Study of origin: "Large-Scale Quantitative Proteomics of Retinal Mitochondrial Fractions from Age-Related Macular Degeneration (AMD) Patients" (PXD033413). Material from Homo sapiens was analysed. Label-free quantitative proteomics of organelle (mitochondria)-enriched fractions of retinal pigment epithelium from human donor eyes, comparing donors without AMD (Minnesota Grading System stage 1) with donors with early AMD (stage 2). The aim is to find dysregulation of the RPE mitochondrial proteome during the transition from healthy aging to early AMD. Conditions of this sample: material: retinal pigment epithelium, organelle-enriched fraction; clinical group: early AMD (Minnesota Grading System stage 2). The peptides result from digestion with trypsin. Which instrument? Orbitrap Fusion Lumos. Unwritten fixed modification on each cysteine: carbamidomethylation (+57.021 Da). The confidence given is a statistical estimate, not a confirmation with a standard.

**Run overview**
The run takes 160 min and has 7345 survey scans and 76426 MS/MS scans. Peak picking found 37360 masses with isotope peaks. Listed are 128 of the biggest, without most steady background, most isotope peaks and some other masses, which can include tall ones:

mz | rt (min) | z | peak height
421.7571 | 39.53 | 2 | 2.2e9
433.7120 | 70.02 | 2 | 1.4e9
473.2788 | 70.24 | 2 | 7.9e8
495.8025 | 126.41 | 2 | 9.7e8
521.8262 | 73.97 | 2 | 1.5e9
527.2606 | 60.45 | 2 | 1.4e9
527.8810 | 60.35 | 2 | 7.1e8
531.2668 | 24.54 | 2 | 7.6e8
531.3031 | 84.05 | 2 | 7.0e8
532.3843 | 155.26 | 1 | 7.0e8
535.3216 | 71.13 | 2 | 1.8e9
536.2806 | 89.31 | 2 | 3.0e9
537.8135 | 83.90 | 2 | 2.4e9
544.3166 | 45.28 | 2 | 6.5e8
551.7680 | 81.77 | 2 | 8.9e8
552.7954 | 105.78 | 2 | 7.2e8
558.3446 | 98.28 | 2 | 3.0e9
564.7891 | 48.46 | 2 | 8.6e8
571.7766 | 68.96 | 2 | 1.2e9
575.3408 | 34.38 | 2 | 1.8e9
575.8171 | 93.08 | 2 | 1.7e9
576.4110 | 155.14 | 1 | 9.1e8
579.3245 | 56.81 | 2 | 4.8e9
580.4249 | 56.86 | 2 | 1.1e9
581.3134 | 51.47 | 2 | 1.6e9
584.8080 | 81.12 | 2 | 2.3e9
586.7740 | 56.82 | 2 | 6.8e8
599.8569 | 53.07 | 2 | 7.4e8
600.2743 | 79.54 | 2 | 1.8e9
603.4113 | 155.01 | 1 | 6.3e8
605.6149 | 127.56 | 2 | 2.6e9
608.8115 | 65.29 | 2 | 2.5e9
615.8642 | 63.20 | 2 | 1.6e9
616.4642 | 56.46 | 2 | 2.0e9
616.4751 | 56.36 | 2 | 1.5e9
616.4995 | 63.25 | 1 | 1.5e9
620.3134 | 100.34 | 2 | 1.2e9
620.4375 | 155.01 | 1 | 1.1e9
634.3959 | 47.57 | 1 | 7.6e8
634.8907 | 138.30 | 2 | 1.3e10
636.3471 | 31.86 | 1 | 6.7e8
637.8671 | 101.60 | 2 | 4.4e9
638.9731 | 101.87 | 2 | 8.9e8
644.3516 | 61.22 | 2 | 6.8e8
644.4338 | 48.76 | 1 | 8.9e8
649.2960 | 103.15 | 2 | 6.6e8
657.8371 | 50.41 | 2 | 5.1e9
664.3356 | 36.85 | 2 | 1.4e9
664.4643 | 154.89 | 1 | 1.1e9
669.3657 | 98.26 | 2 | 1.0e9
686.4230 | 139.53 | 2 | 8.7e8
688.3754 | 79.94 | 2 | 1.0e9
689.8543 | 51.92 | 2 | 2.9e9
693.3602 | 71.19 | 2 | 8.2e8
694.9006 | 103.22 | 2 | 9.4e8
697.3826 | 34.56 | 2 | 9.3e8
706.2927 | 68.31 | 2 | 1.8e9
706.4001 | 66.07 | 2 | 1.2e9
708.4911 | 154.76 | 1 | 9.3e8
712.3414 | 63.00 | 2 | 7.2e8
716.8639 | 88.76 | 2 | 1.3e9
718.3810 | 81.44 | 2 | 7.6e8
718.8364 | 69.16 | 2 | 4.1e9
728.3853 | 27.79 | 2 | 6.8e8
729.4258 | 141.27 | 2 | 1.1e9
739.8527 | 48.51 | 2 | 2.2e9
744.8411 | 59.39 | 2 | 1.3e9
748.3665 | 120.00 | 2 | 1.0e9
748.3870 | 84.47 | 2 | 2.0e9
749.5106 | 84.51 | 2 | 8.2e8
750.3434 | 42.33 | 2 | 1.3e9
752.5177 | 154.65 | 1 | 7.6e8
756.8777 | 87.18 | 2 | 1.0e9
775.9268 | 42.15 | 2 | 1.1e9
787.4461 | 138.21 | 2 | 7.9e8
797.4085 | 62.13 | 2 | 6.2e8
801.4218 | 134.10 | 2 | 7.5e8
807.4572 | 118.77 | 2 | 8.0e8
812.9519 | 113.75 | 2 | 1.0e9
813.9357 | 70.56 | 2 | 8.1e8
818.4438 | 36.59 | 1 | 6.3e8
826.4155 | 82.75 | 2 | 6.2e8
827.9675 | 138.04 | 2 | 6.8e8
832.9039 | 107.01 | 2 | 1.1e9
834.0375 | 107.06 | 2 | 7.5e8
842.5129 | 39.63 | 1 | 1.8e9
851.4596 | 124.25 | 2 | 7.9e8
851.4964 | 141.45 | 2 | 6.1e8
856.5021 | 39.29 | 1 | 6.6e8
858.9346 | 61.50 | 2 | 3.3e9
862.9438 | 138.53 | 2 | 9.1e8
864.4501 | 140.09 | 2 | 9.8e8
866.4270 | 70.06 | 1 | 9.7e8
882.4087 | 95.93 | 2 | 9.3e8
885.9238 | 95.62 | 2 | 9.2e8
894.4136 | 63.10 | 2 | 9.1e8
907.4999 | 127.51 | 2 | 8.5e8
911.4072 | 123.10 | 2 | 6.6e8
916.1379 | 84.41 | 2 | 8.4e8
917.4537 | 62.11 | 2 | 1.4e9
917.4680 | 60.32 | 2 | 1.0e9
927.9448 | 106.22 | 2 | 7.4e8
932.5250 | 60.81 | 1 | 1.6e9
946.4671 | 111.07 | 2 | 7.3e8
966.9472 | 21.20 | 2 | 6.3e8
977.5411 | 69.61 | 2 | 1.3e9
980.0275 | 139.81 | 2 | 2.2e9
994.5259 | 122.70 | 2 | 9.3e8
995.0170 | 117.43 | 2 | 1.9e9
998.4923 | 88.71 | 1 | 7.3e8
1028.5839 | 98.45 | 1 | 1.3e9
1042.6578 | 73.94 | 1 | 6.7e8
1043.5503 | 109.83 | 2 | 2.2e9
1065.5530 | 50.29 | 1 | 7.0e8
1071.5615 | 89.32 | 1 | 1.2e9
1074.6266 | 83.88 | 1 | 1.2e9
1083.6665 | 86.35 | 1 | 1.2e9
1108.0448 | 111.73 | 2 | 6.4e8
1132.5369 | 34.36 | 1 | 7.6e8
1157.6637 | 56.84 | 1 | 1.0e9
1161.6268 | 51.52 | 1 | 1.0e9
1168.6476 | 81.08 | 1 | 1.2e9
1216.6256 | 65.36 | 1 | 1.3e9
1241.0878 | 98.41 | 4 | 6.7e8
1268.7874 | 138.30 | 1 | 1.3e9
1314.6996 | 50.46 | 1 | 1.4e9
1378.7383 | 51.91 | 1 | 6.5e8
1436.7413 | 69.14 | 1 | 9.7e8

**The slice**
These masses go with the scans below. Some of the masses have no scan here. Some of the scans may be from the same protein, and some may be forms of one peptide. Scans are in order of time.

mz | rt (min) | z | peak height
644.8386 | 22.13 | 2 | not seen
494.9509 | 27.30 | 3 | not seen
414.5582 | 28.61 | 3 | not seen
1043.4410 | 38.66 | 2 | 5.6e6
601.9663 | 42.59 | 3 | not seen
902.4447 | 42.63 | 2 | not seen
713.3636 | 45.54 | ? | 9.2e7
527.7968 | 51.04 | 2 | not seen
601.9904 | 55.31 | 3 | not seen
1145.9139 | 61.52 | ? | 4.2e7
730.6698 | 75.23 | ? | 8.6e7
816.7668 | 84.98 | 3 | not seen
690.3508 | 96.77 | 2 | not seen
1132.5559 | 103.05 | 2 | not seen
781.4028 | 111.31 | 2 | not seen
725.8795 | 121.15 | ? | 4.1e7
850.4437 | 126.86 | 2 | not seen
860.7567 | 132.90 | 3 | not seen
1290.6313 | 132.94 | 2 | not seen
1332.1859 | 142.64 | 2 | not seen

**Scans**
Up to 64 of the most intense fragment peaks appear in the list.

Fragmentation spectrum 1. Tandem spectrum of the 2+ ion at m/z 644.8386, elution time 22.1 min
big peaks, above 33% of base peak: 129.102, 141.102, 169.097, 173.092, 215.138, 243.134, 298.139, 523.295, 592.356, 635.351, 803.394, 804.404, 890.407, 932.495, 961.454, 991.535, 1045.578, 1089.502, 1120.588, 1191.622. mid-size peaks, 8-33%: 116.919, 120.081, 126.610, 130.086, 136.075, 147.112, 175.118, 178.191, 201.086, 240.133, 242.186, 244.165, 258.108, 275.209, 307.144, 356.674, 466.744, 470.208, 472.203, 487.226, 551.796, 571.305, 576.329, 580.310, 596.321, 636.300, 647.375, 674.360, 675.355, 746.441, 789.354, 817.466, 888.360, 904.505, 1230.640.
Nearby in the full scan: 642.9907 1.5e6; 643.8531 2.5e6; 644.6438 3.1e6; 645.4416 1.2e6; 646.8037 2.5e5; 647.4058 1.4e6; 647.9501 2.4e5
Sequence: PAESSAVAATEKK (0.99)
Source protein: NADH dehydrogenase [ubiquinone] 1 alpha subcomplex subunit 7 (NDUFA7, O95182)
Assignments: 147.112 (y(1)); 275.209 (y(2)); 576.329 (y(5)); 647.375 (y(6)); 746.441 (y(7)); 817.466 (y(8)); 904.505 (y(9)); 991.535 (y(10)); 1120.588 (y(11)); 1191.622 (y(12)); 596.321 (y(12)^2); 169.097 (b(2)); 298.139 (b(3)); 472.203 (b(5)); 129.102 (y(1)-18); 130.086 (y(1)-17); 551.796 (y(11)-18^2); 141.102 (a(2))

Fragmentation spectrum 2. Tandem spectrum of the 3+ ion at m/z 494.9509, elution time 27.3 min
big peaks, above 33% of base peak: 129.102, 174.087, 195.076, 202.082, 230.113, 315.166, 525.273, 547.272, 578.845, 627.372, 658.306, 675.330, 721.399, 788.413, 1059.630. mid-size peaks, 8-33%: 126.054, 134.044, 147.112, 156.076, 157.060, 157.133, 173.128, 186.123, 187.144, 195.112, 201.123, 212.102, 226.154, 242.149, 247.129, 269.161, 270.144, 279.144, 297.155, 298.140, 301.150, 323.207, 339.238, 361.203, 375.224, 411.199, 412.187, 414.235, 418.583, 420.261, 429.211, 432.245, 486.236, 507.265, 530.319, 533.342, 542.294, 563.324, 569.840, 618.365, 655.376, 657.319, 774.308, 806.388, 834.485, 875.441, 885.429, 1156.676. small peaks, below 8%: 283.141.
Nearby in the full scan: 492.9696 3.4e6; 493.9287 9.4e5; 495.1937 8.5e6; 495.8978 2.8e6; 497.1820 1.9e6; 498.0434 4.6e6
Sequence: TQPPPKLPVGPSHK (0.99)
Source protein: NADH dehydrogenase [ubiquinone] 1 alpha subcomplex subunit 7 (NDUFA7, O95182)
Assignments: 147.112 (y(1)); 525.273 (y(5)); 721.399 (y(7)); 361.203 (y(7)^2); 834.485 (y(8)); 1059.630 (y(10)); 530.319 (y(10)^2); 1156.676 (y(11)); 578.845 (y(11)^2); 627.372 (y(12)^2); 418.583 (y(12)^3); 230.113 (b(2)); 129.102 (y(1)-18); 507.265 (y(5)-18); 569.840 (y(11)-18^2); 618.365 (y(12)-18^2); 212.102 (b(2)-18); 323.207 (internal PPK); 339.238 (internal PKL); 420.261 (internal PPPK); 533.342 (internal PPPKL)

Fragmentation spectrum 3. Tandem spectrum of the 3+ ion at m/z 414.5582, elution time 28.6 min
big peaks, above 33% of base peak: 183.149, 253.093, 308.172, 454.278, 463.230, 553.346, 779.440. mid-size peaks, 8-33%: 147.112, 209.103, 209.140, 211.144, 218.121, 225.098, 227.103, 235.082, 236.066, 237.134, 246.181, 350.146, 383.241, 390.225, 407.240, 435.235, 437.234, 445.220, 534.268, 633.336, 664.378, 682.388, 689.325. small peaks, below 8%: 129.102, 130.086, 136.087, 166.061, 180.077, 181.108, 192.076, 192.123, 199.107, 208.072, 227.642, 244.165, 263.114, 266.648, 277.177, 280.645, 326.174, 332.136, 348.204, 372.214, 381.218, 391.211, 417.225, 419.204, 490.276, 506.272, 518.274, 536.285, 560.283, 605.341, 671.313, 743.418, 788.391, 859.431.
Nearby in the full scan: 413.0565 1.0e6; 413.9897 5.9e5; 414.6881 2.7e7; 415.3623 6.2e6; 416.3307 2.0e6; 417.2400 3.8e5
Sequence: DHPLPEVAHVK (0.99)
Source protein: Cytochrome c oxidase subunit 4 isoform 1, mitochondrial (COX4I1, P13073)
Assignments: 147.112 (y(1)); 246.181 (y(2)); 383.241 (y(3)); 192.123 (y(3)^2); 454.278 (y(4)); 227.642 (y(4)^2); 553.346 (y(5)); 277.177 (y(5)^2); 682.388 (y(6)); 779.440 (y(7)); 390.225 (y(7)^2); 253.093 (b(2)); 350.146 (b(3)); 463.230 (b(4)); 560.283 (b(5)); 280.645 (b(5)^2); 689.325 (b(6)); 788.391 (b(7)); 859.431 (b(8)); 129.102 (y(1)-18); 130.086 (y(1)-17); 664.378 (y(6)-18); 381.218 (y(7)-18^2); 235.082 (b(2)-18); 332.136 (b(3)-18); 445.220 (b(4)-18); 671.313 (b(6)-18); 225.098 (a(2)); 435.235 (a(4)); 181.108 (internal AH-28); 183.149 (internal PL-28); 199.107 (internal PE-28); 209.103 (internal AH); 209.140 (internal HV-28); 211.144 (internal PL); 227.103 (internal PE); 237.134 (internal HV); 308.172 (internal VAH); 326.174 (internal PEV); 348.204 (internal HPL); 407.240 (internal VAHV); 534.268 (internal PEVAH); 633.336 (internal PEVAHV)

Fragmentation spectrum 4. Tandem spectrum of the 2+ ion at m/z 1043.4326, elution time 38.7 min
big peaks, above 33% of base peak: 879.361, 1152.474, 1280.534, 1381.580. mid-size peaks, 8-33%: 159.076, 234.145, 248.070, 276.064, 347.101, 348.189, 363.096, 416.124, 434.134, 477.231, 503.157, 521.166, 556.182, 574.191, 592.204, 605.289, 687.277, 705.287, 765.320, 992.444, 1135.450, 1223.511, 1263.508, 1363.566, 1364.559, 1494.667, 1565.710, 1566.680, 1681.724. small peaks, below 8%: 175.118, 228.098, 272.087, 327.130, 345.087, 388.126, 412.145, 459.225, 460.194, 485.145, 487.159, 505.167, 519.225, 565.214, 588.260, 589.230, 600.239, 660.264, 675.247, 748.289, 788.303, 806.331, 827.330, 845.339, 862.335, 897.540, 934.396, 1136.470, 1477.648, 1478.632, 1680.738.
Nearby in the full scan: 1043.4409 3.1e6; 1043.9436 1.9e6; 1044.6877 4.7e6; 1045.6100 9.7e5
Sequence: SASCDALTGACLNCQENSK (0.99)
Source protein: Multiple epidermal growth factor-like domains protein 9 (MEGF9, Q9H1U4)
Assignments: 234.145 (y(2)); 348.189 (y(3)); 477.231 (y(4)); 605.289 (y(5)); 765.320 (y(6)); 879.361 (y(7)); 992.444 (y(8)); 1152.474 (y(9)); 1223.511 (y(10)); 1280.534 (y(11)); 1381.580 (y(12)); 1494.667 (y(13)); 1565.710 (y(14)); 1680.738 (y(15)); 159.076 (b(2)); 521.166 (b(5)); 592.204 (b(6)); 705.287 (b(7)); 806.331 (b(8)); 934.396 (b(10)); 459.225 (y(4)-18); 588.260 (y(5)-17); 748.289 (y(6)-17); 862.335 (y(7)-17); 1135.450 (y(9)-17); 1263.508 (y(11)-17); 1363.566 (y(12)-18); 1364.559 (y(12)-17); 1477.648 (y(13)-17); 228.098 (b(3)-18); 388.126 (b(4)-18); 503.157 (b(5)-18); 574.191 (b(6)-18); 687.277 (b(7)-18); 845.339 (b(9)-18); 248.070 (internal SC); 276.064 (internal CD); 345.087 (internal SCD-18); 347.101 (internal CDA); 363.096 (internal SCD); 434.134 (internal ASCD)

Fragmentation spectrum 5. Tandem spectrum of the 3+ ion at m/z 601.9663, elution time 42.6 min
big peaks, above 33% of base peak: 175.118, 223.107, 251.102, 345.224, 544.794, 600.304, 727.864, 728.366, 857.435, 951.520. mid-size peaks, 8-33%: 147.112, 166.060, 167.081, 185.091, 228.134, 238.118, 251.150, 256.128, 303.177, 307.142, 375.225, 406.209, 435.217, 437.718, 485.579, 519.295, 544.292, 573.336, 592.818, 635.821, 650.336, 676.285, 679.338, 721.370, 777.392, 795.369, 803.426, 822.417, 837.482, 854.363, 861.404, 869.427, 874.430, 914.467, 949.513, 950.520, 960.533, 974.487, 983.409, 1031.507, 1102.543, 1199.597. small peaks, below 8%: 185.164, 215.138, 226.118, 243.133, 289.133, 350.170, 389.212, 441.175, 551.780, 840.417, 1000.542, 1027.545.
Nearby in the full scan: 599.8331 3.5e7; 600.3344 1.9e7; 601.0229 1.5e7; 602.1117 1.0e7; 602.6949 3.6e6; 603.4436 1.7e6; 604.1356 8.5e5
Sequence: SYVPSAPAGLGKEEDAGR (0.99)
Source protein: GRAM domain-containing protein 4 (GRAMD4, Q6IC98)
Assignments: 175.118 (y(1)); 303.177 (y(3)); 676.285 (y(6)); 861.404 (y(8)); 974.487 (y(9)); 1031.507 (y(10)); 1102.543 (y(11)); 551.780 (y(11)^2); 1199.597 (y(12)); 600.304 (y(12)^2); 635.821 (y(13)^2); 679.338 (y(14)^2); 727.864 (y(15)^2); 485.579 (y(15)^3); 777.392 (y(16)^2); 251.102 (b(2)); 350.170 (b(3)); 223.107 (a(2)); 167.081 (internal PS-18); 185.091 (internal PS); 226.118 (internal PAG); 228.134 (internal GLG); 238.118 (internal PSA-18); 256.128 (internal PSA); 728.366 (y(15)^2 M+1)

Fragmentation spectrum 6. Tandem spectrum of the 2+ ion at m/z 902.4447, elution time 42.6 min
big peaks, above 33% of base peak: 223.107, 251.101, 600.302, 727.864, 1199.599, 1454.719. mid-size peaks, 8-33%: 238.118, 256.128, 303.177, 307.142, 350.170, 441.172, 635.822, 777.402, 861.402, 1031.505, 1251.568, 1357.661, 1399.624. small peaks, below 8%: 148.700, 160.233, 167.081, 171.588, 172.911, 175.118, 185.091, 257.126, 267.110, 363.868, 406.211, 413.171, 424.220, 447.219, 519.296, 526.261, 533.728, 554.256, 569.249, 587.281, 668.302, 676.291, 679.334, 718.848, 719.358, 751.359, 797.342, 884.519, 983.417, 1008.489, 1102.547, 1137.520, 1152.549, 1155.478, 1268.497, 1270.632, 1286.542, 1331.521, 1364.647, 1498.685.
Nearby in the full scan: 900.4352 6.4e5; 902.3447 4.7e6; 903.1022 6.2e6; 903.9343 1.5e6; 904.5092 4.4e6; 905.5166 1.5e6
The same neutral mass as scan 5, in a different charge state and at about the same time. The peaks in common include scan 5's y(10), y(11), y(12), y(12)^2, y(13)^2, y(14)^2, y(15)^2 and y(16)^2.
Sequence: SYVPSAPAGLGKEEDAGR (0.99)
Source protein: GRAM domain-containing protein 4 (GRAMD4, Q6IC98)
Assignments: 175.118 (y(1)); 303.177 (y(3)); 676.291 (y(6)); 861.402 (y(8)); 1031.505 (y(10)); 1102.547 (y(11)); 1199.599 (y(12)); 600.302 (y(12)^2); 1270.632 (y(13)); 635.822 (y(13)^2); 1357.661 (y(14)); 679.334 (y(14)^2); 1454.719 (y(15)); 727.864 (y(15)^2); 777.402 (y(16)^2); 251.101 (b(2)); 350.170 (b(3)); 447.219 (b(4)); 751.359 (b(15)^2); 587.281 (b(6)-18); 223.107 (a(2)); 167.081 (internal PS-18); 185.091 (internal PS); 238.118 (internal PSA-18); 256.128 (internal PSA); 424.220 (internal PSAPA)

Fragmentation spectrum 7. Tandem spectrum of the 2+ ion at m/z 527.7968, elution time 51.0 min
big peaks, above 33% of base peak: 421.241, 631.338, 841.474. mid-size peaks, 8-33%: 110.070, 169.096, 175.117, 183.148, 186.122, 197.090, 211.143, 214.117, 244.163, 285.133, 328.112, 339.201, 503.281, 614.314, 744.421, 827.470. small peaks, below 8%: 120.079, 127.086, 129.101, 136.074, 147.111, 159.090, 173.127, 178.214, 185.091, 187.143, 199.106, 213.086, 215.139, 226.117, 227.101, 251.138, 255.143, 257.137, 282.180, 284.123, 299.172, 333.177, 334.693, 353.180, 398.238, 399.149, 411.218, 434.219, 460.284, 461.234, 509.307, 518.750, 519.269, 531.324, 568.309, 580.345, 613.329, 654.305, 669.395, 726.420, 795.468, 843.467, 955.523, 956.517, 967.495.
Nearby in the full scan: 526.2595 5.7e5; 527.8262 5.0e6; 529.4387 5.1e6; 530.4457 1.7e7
Sequence: VNPIQGLAS(+27.99)K (0.90)
Source protein: Cytochrome c oxidase subunit 4 isoform 1, mitochondrial (COX4I1, P13073)
Assignments: 147.111 (y(1)); 333.177 (y(3)); 503.281 (y(5)); 631.338 (y(6)); 744.421 (y(7)); 841.474 (y(8)); 421.241 (y(8)^2); 955.523 (y(9)); 214.117 (b(2)); 129.101 (y(1)-18); 613.329 (y(6)-18); 614.314 (y(6)-17); 197.090 (b(2)-17); 186.122 (a(2)); 183.148 (internal PI-28); 211.143 (internal PI); 299.172 (internal IQG); 339.201 (internal PIQ); 509.307 (internal PIQGL); 580.345 (internal PIQGLA)

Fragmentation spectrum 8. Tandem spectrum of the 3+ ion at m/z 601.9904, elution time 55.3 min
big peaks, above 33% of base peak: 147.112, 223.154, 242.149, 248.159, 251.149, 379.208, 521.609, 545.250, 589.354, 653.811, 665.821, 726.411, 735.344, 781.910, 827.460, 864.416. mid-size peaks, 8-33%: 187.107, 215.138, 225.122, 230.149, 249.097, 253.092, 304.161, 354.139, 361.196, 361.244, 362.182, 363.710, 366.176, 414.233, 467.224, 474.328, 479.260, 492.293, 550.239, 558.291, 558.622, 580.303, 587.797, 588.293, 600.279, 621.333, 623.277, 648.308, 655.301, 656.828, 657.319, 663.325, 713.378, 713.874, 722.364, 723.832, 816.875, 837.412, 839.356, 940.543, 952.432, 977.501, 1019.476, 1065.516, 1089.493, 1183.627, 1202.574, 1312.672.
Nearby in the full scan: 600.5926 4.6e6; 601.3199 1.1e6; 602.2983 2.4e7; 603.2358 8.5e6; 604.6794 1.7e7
Sequence: LQHLENELTHDIITK (0.99)
Source protein: Alpha-1-antitrypsin (SERPINA1, P01009)
Assignments: 147.112 (y(1)); 248.159 (y(2)); 361.244 (y(3)); 474.328 (y(4)); 589.354 (y(5)); 726.411 (y(6)); 363.710 (y(6)^2); 827.460 (y(7)); 414.233 (y(7)^2); 940.543 (y(8)); 1183.627 (y(10)); 1312.672 (y(11)); 713.378 (y(12)^2); 781.910 (y(13)^2); 521.609 (y(13)^3); 242.149 (b(2)); 379.208 (b(3)); 492.293 (b(4)); 621.333 (b(5)); 864.416 (b(7)); 977.501 (b(8)); 665.821 (b(11)^2); 722.364 (b(12)^2); 230.149 (y(2)-18); 225.122 (b(2)-17); 361.196 (b(3)-18); 362.182 (b(3)-17); 215.138 (internal LT); 223.154 (internal HL-28); 251.149 (internal HL); 253.092 (internal HD); 354.139 (internal THD); 366.176 (internal HDI); 467.224 (internal LTHD); 479.260 (internal HDII); 713.874 (y(12)^2 M+1)

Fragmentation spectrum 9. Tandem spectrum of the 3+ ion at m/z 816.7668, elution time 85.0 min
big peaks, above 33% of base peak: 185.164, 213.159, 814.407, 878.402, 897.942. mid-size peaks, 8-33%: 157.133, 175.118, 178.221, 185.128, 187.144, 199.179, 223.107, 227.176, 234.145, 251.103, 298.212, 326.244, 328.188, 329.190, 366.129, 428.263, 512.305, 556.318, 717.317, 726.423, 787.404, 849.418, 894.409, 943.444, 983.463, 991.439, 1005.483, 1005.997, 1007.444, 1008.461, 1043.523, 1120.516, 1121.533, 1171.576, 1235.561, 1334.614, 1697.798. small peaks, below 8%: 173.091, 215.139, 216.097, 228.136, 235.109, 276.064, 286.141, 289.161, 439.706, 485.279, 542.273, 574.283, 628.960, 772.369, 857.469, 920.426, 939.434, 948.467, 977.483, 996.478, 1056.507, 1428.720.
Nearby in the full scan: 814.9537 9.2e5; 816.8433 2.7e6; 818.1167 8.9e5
Sequence: LVLINTPPGDQEKGEMGLGAVPGR (0.99)
Source protein: Putative hydroxypyruvate isomerase (HYI, Q5T013)
Assignments: 175.118 (y(1)); 329.190 (y(3)); 428.263 (y(4)); 556.318 (y(6)); 726.423 (y(8)); 857.469 (y(9)); 1043.523 (y(11)); 1428.720 (y(14)); 772.369 (y(15)^2); 1697.798 (y(17)); 849.418 (y(17)^2); 897.942 (y(18)^2); 948.467 (y(19)^2); 1005.483 (y(20)^2); 213.159 (b(2)); 326.244 (b(3)); 996.478 (y(20)-18^2); 787.404 (b(15)-18^2); 185.164 (a(2))

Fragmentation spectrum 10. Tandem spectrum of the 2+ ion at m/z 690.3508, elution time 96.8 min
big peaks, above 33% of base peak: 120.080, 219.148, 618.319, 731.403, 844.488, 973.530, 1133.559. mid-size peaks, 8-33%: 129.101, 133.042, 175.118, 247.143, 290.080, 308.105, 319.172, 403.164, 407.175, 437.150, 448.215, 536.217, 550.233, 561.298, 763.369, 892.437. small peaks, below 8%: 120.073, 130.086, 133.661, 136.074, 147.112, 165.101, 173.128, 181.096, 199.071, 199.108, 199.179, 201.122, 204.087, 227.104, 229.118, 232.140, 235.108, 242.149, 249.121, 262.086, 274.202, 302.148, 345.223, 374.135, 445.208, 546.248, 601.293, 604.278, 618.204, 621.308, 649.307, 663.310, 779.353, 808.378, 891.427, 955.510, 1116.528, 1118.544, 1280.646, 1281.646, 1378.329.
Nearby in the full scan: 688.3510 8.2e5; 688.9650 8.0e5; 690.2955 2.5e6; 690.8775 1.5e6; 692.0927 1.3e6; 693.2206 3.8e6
Sequence: VFCELLGLESGR (0.99)
Source protein: Unconventional myosin-Vc (MYO5C, Q9NQX4)
Assignments: 175.118 (y(1)); 232.140 (y(2)); 319.172 (y(3)); 448.215 (y(4)); 561.298 (y(5)); 618.319 (y(6)); 731.403 (y(7)); 844.488 (y(8)); 973.530 (y(9)); 1133.559 (y(10)); 247.143 (b(2)); 407.175 (b(3)); 536.217 (b(4)); 649.307 (b(5)); 302.148 (y(3)-17); 601.293 (y(6)-17); 955.510 (y(9)-18); 1116.528 (y(10)-17); 219.148 (a(2)); 621.308 (a(5)); 262.086 (internal CE-28); 290.080 (internal CE); 308.105 (internal FC); 403.164 (internal CEL); 437.150 (internal FCE); 550.233 (internal FCEL); 120.080 (immonium F); 133.042 (immonium C(cam))

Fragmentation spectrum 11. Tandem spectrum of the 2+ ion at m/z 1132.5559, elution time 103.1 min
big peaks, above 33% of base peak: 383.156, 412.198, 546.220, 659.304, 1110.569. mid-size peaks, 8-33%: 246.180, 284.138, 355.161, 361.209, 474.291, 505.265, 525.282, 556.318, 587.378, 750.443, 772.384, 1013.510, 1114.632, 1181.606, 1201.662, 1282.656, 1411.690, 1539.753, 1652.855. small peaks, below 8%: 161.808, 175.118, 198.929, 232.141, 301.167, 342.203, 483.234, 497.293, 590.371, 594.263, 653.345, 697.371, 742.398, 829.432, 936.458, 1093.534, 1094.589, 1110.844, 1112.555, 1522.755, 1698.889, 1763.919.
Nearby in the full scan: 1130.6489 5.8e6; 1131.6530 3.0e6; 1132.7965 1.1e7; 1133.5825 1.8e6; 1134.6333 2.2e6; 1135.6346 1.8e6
Sequence: EAPWQIQETAPPSSWPQVGR (0.99)
Source protein: Multidrug resistance-associated protein 1 (ABCC1, P33527)
Assignments: 175.118 (y(1)); 232.141 (y(2)); 556.318 (y(5)); 742.398 (y(6)); 829.432 (y(7)); 1013.510 (y(9)); 1110.569 (y(10)); 1181.606 (y(11)); 1282.656 (y(12)); 1411.690 (y(13)); 1539.753 (y(14)); 1652.855 (y(15)); 1093.534 (y(10)-17); 594.263 (b(5)-18); 412.198 (internal PWQ); 483.234 (internal APWQ); 525.282 (internal PWQI)

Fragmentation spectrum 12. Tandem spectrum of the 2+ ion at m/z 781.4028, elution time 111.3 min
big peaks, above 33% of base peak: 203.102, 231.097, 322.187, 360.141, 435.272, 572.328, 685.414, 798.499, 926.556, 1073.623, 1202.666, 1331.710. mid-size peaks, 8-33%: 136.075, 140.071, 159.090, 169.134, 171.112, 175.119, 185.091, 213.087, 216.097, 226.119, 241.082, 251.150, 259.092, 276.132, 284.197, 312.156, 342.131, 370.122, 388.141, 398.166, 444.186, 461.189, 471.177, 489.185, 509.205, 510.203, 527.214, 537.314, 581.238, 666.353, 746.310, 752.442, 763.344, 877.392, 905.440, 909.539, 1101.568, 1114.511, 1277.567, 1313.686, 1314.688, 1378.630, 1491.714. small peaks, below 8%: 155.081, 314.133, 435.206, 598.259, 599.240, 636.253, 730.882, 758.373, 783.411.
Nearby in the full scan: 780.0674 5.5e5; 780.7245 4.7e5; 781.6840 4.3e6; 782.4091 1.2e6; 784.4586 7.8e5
Sequence: TEEEFQLLHIFR (0.99)
Source protein: NLR family member X1 (NLRX1, Q86UT6)
Assignments: 175.119 (y(1)); 322.187 (y(2)); 435.272 (y(3)); 572.328 (y(4)); 685.414 (y(5)); 798.499 (y(6)); 926.556 (y(7)); 1073.623 (y(8)); 537.314 (y(8)^2); 1202.666 (y(9)); 1331.710 (y(10)); 666.353 (y(10)^2); 730.882 (y(11)^2); 231.097 (b(2)); 360.141 (b(3)); 489.185 (b(4)); 636.253 (b(5)); 877.392 (b(7)); 1314.688 (y(10)-17); 213.087 (b(2)-18); 342.131 (b(3)-18); 203.102 (a(2)); 461.189 (a(4)); 241.082 (internal EE-18); 251.150 (internal LH); 259.092 (internal EE); 276.132 (internal FQ)

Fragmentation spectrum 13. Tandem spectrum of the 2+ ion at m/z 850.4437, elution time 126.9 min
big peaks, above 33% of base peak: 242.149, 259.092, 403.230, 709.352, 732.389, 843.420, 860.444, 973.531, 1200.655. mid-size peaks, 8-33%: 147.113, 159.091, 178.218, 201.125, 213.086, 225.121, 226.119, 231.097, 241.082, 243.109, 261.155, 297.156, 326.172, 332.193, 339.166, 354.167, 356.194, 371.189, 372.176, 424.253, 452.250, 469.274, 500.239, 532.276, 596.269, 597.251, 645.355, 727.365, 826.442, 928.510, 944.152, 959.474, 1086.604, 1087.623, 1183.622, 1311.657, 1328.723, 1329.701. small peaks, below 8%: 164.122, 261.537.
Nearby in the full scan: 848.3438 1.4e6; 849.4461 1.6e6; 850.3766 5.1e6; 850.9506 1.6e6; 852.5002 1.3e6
Sequence: EELQNLIQSLEAANK (0.99)
Source protein: COMM domain-containing protein 8 (COMMD8, Q9NX08)
Assignments: 147.113 (y(1)); 261.155 (y(2)); 332.193 (y(3)); 403.230 (y(4)); 532.276 (y(5)); 645.355 (y(6)); 732.389 (y(7)); 860.444 (y(8)); 973.531 (y(9)); 1086.604 (y(10)); 1200.655 (y(11)); 1328.723 (y(12)); 259.092 (b(2)); 372.176 (b(3)); 500.239 (b(4)); 727.365 (b(6)); 843.420 (y(8)-17); 1183.622 (y(11)-17); 241.082 (b(2)-18); 354.167 (b(3)-18); 596.269 (b(5)-18); 597.251 (b(5)-17); 709.352 (b(6)-18); 231.097 (a(2)); 201.125 (internal SL); 242.149 (internal LQ); 243.109 (internal QN); 356.194 (internal LQN); 371.189 (internal ELQ); 469.274 (internal LQNL)

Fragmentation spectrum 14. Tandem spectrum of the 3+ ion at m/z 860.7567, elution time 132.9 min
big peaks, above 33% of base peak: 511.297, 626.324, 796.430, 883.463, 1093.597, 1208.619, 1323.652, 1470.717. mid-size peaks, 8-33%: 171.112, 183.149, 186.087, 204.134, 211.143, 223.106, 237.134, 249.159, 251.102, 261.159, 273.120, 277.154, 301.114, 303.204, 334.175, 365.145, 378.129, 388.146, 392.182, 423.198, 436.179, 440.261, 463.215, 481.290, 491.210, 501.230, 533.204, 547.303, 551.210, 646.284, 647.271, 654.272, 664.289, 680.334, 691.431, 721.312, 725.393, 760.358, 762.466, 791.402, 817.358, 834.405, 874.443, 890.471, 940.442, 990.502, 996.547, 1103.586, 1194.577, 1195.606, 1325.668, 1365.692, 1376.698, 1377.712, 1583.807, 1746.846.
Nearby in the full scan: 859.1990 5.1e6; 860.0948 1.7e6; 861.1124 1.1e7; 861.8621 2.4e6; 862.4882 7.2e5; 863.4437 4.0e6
Sequence: AVYSNADIYLFDDPLSAVDAHVGK (0.99)
Source protein: Multidrug resistance-associated protein 1 (ABCC1, P33527)
Assignments: 204.134 (y(2)); 303.204 (y(3)); 440.261 (y(4)); 511.297 (y(5)); 626.324 (y(6)); 725.393 (y(7)); 796.430 (y(8)); 883.463 (y(9)); 996.547 (y(10)); 1093.597 (y(11)); 547.303 (y(11)^2); 1208.619 (y(12)); 1323.652 (y(13)); 1470.717 (y(14)); 1583.807 (y(15)); 171.112 (b(2)); 334.175 (b(3)); 721.312 (b(7)); 834.405 (b(8)); 183.149 (internal PL-28); 186.087 (internal NA); 211.143 (internal PL); 223.106 (internal YS-28); 237.134 (internal HV); 249.159 (internal IY-28); 251.102 (internal YS); 261.159 (internal LF); 273.120 (internal SNA); 277.154 (internal IY); 301.114 (internal NAD); 365.145 (internal YSN); 378.129 (internal FDD); 388.146 (internal SNAD); 392.182 (internal DIY); 423.198 (internal VDAH); 436.179 (internal YSNA); 463.215 (internal ADIY); 491.210 (internal LFDD)

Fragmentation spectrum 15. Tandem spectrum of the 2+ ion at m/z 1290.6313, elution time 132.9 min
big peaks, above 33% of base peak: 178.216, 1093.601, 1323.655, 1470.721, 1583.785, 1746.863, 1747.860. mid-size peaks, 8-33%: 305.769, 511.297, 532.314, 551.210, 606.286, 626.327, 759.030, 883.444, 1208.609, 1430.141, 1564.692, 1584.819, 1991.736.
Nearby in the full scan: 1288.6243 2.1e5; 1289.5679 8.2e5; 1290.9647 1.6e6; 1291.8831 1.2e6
The same neutral mass as scan 14, at another charge and at about the same time. The peaks in common include that scan's y(5), y(6), y(11), y(12), y(13), y(14) and y(15).
Sequence: AVYSNADIYLFDDPLSAVDAHVGK (0.90)
Source protein: Multidrug resistance-associated protein 1 (ABCC1, P33527)
Assignments: 511.297 (y(5)); 626.327 (y(6)); 1093.601 (y(11)); 1208.609 (y(12)); 1323.655 (y(13)); 1470.721 (y(14)); 1583.785 (y(15)); 1746.863 (y(16)); 606.286 (b(6)); 1747.860 (y(16) M+1)

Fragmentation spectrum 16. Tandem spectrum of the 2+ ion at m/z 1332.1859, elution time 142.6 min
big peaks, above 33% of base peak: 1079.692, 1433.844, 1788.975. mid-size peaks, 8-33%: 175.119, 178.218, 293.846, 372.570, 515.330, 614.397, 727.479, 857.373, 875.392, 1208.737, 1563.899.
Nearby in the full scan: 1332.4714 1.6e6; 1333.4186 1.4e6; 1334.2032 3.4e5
Sequence: LAGTGLCSDPEEPQEPAAIIVNLLR (0.90)
Source protein: NLR family member X1 (NLRX1, Q86UT6)
Assignments: 175.119 (y(1)); 515.330 (y(4)); 614.397 (y(5)); 727.479 (y(6)); 1079.692 (y(10)); 1208.737 (y(11)); 1433.844 (y(13)); 1788.975 (y(16)); 875.392 (b(9)); 857.373 (b(9)-18)

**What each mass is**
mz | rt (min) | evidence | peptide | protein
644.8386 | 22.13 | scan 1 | PAESSAVAATEKK | NDUFA7
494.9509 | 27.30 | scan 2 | TQPPPKLPVGPSHK | NDUFA7
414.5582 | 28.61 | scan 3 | DHPLPEVAHVK | COX4I1
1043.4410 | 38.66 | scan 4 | SASCDALTGACLNCQENSK | MEGF9
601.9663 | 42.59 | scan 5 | SYVPSAPAGLGKEEDAGR | GRAMD4
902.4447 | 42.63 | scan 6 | SYVPSAPAGLGKEEDAGR | GRAMD4
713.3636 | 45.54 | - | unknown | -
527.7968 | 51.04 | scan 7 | VNPIQGLAS(+27.99)K | COX4I1
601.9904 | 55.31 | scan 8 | LQHLENELTHDIITK | SERPINA1
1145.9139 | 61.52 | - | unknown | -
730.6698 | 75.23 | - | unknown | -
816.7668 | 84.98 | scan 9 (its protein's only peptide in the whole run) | LVLINTPPGDQEKGEMGLGAVPGR | HYI (rests on one peptide)
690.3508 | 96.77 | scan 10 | VFCELLGLESGR | MYO5C
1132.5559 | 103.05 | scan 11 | EAPWQIQETAPPSSWPQVGR | ABCC1
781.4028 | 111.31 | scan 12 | TEEEFQLLHIFR | NLRX1
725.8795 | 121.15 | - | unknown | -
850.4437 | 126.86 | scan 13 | EELQNLIQSLEAANK | COMMD8
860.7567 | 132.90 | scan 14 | AVYSNADIYLFDDPLSAVDAHVGK | ABCC1
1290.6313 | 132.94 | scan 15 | AVYSNADIYLFDDPLSAVDAHVGK | ABCC1
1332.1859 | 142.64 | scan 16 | LAGTGLCSDPEEPQEPAAIIVNLLR | NLRX1

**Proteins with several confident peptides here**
- Scans 1 and 2: 2 peptides of NADH dehydrogenase [ubiquinone] 1 alpha subcomplex subunit 7 (NDUFA7, O95182). These scans cover residues 35-48 and 81-93 of its 113 residues.
- Scans 3 and 7: 2 peptides of Cytochrome c oxidase subunit 4 isoform 1, mitochondrial (COX4I1, P13073). These scans cover residues 43-53 and 150-159 of its 169 residues.
- Scans 11, 14 and 15: 2 peptides of Multidrug resistance-associated protein 1 (ABCC1, P33527). These scans cover residues 781-804 and 1273-1292 of its 1531 residues.
- Scans 12 and 16: 2 peptides of NLR family member X1 (NLRX1, Q86UT6). These scans cover residues 253-277 and 459-470 of its 975 residues.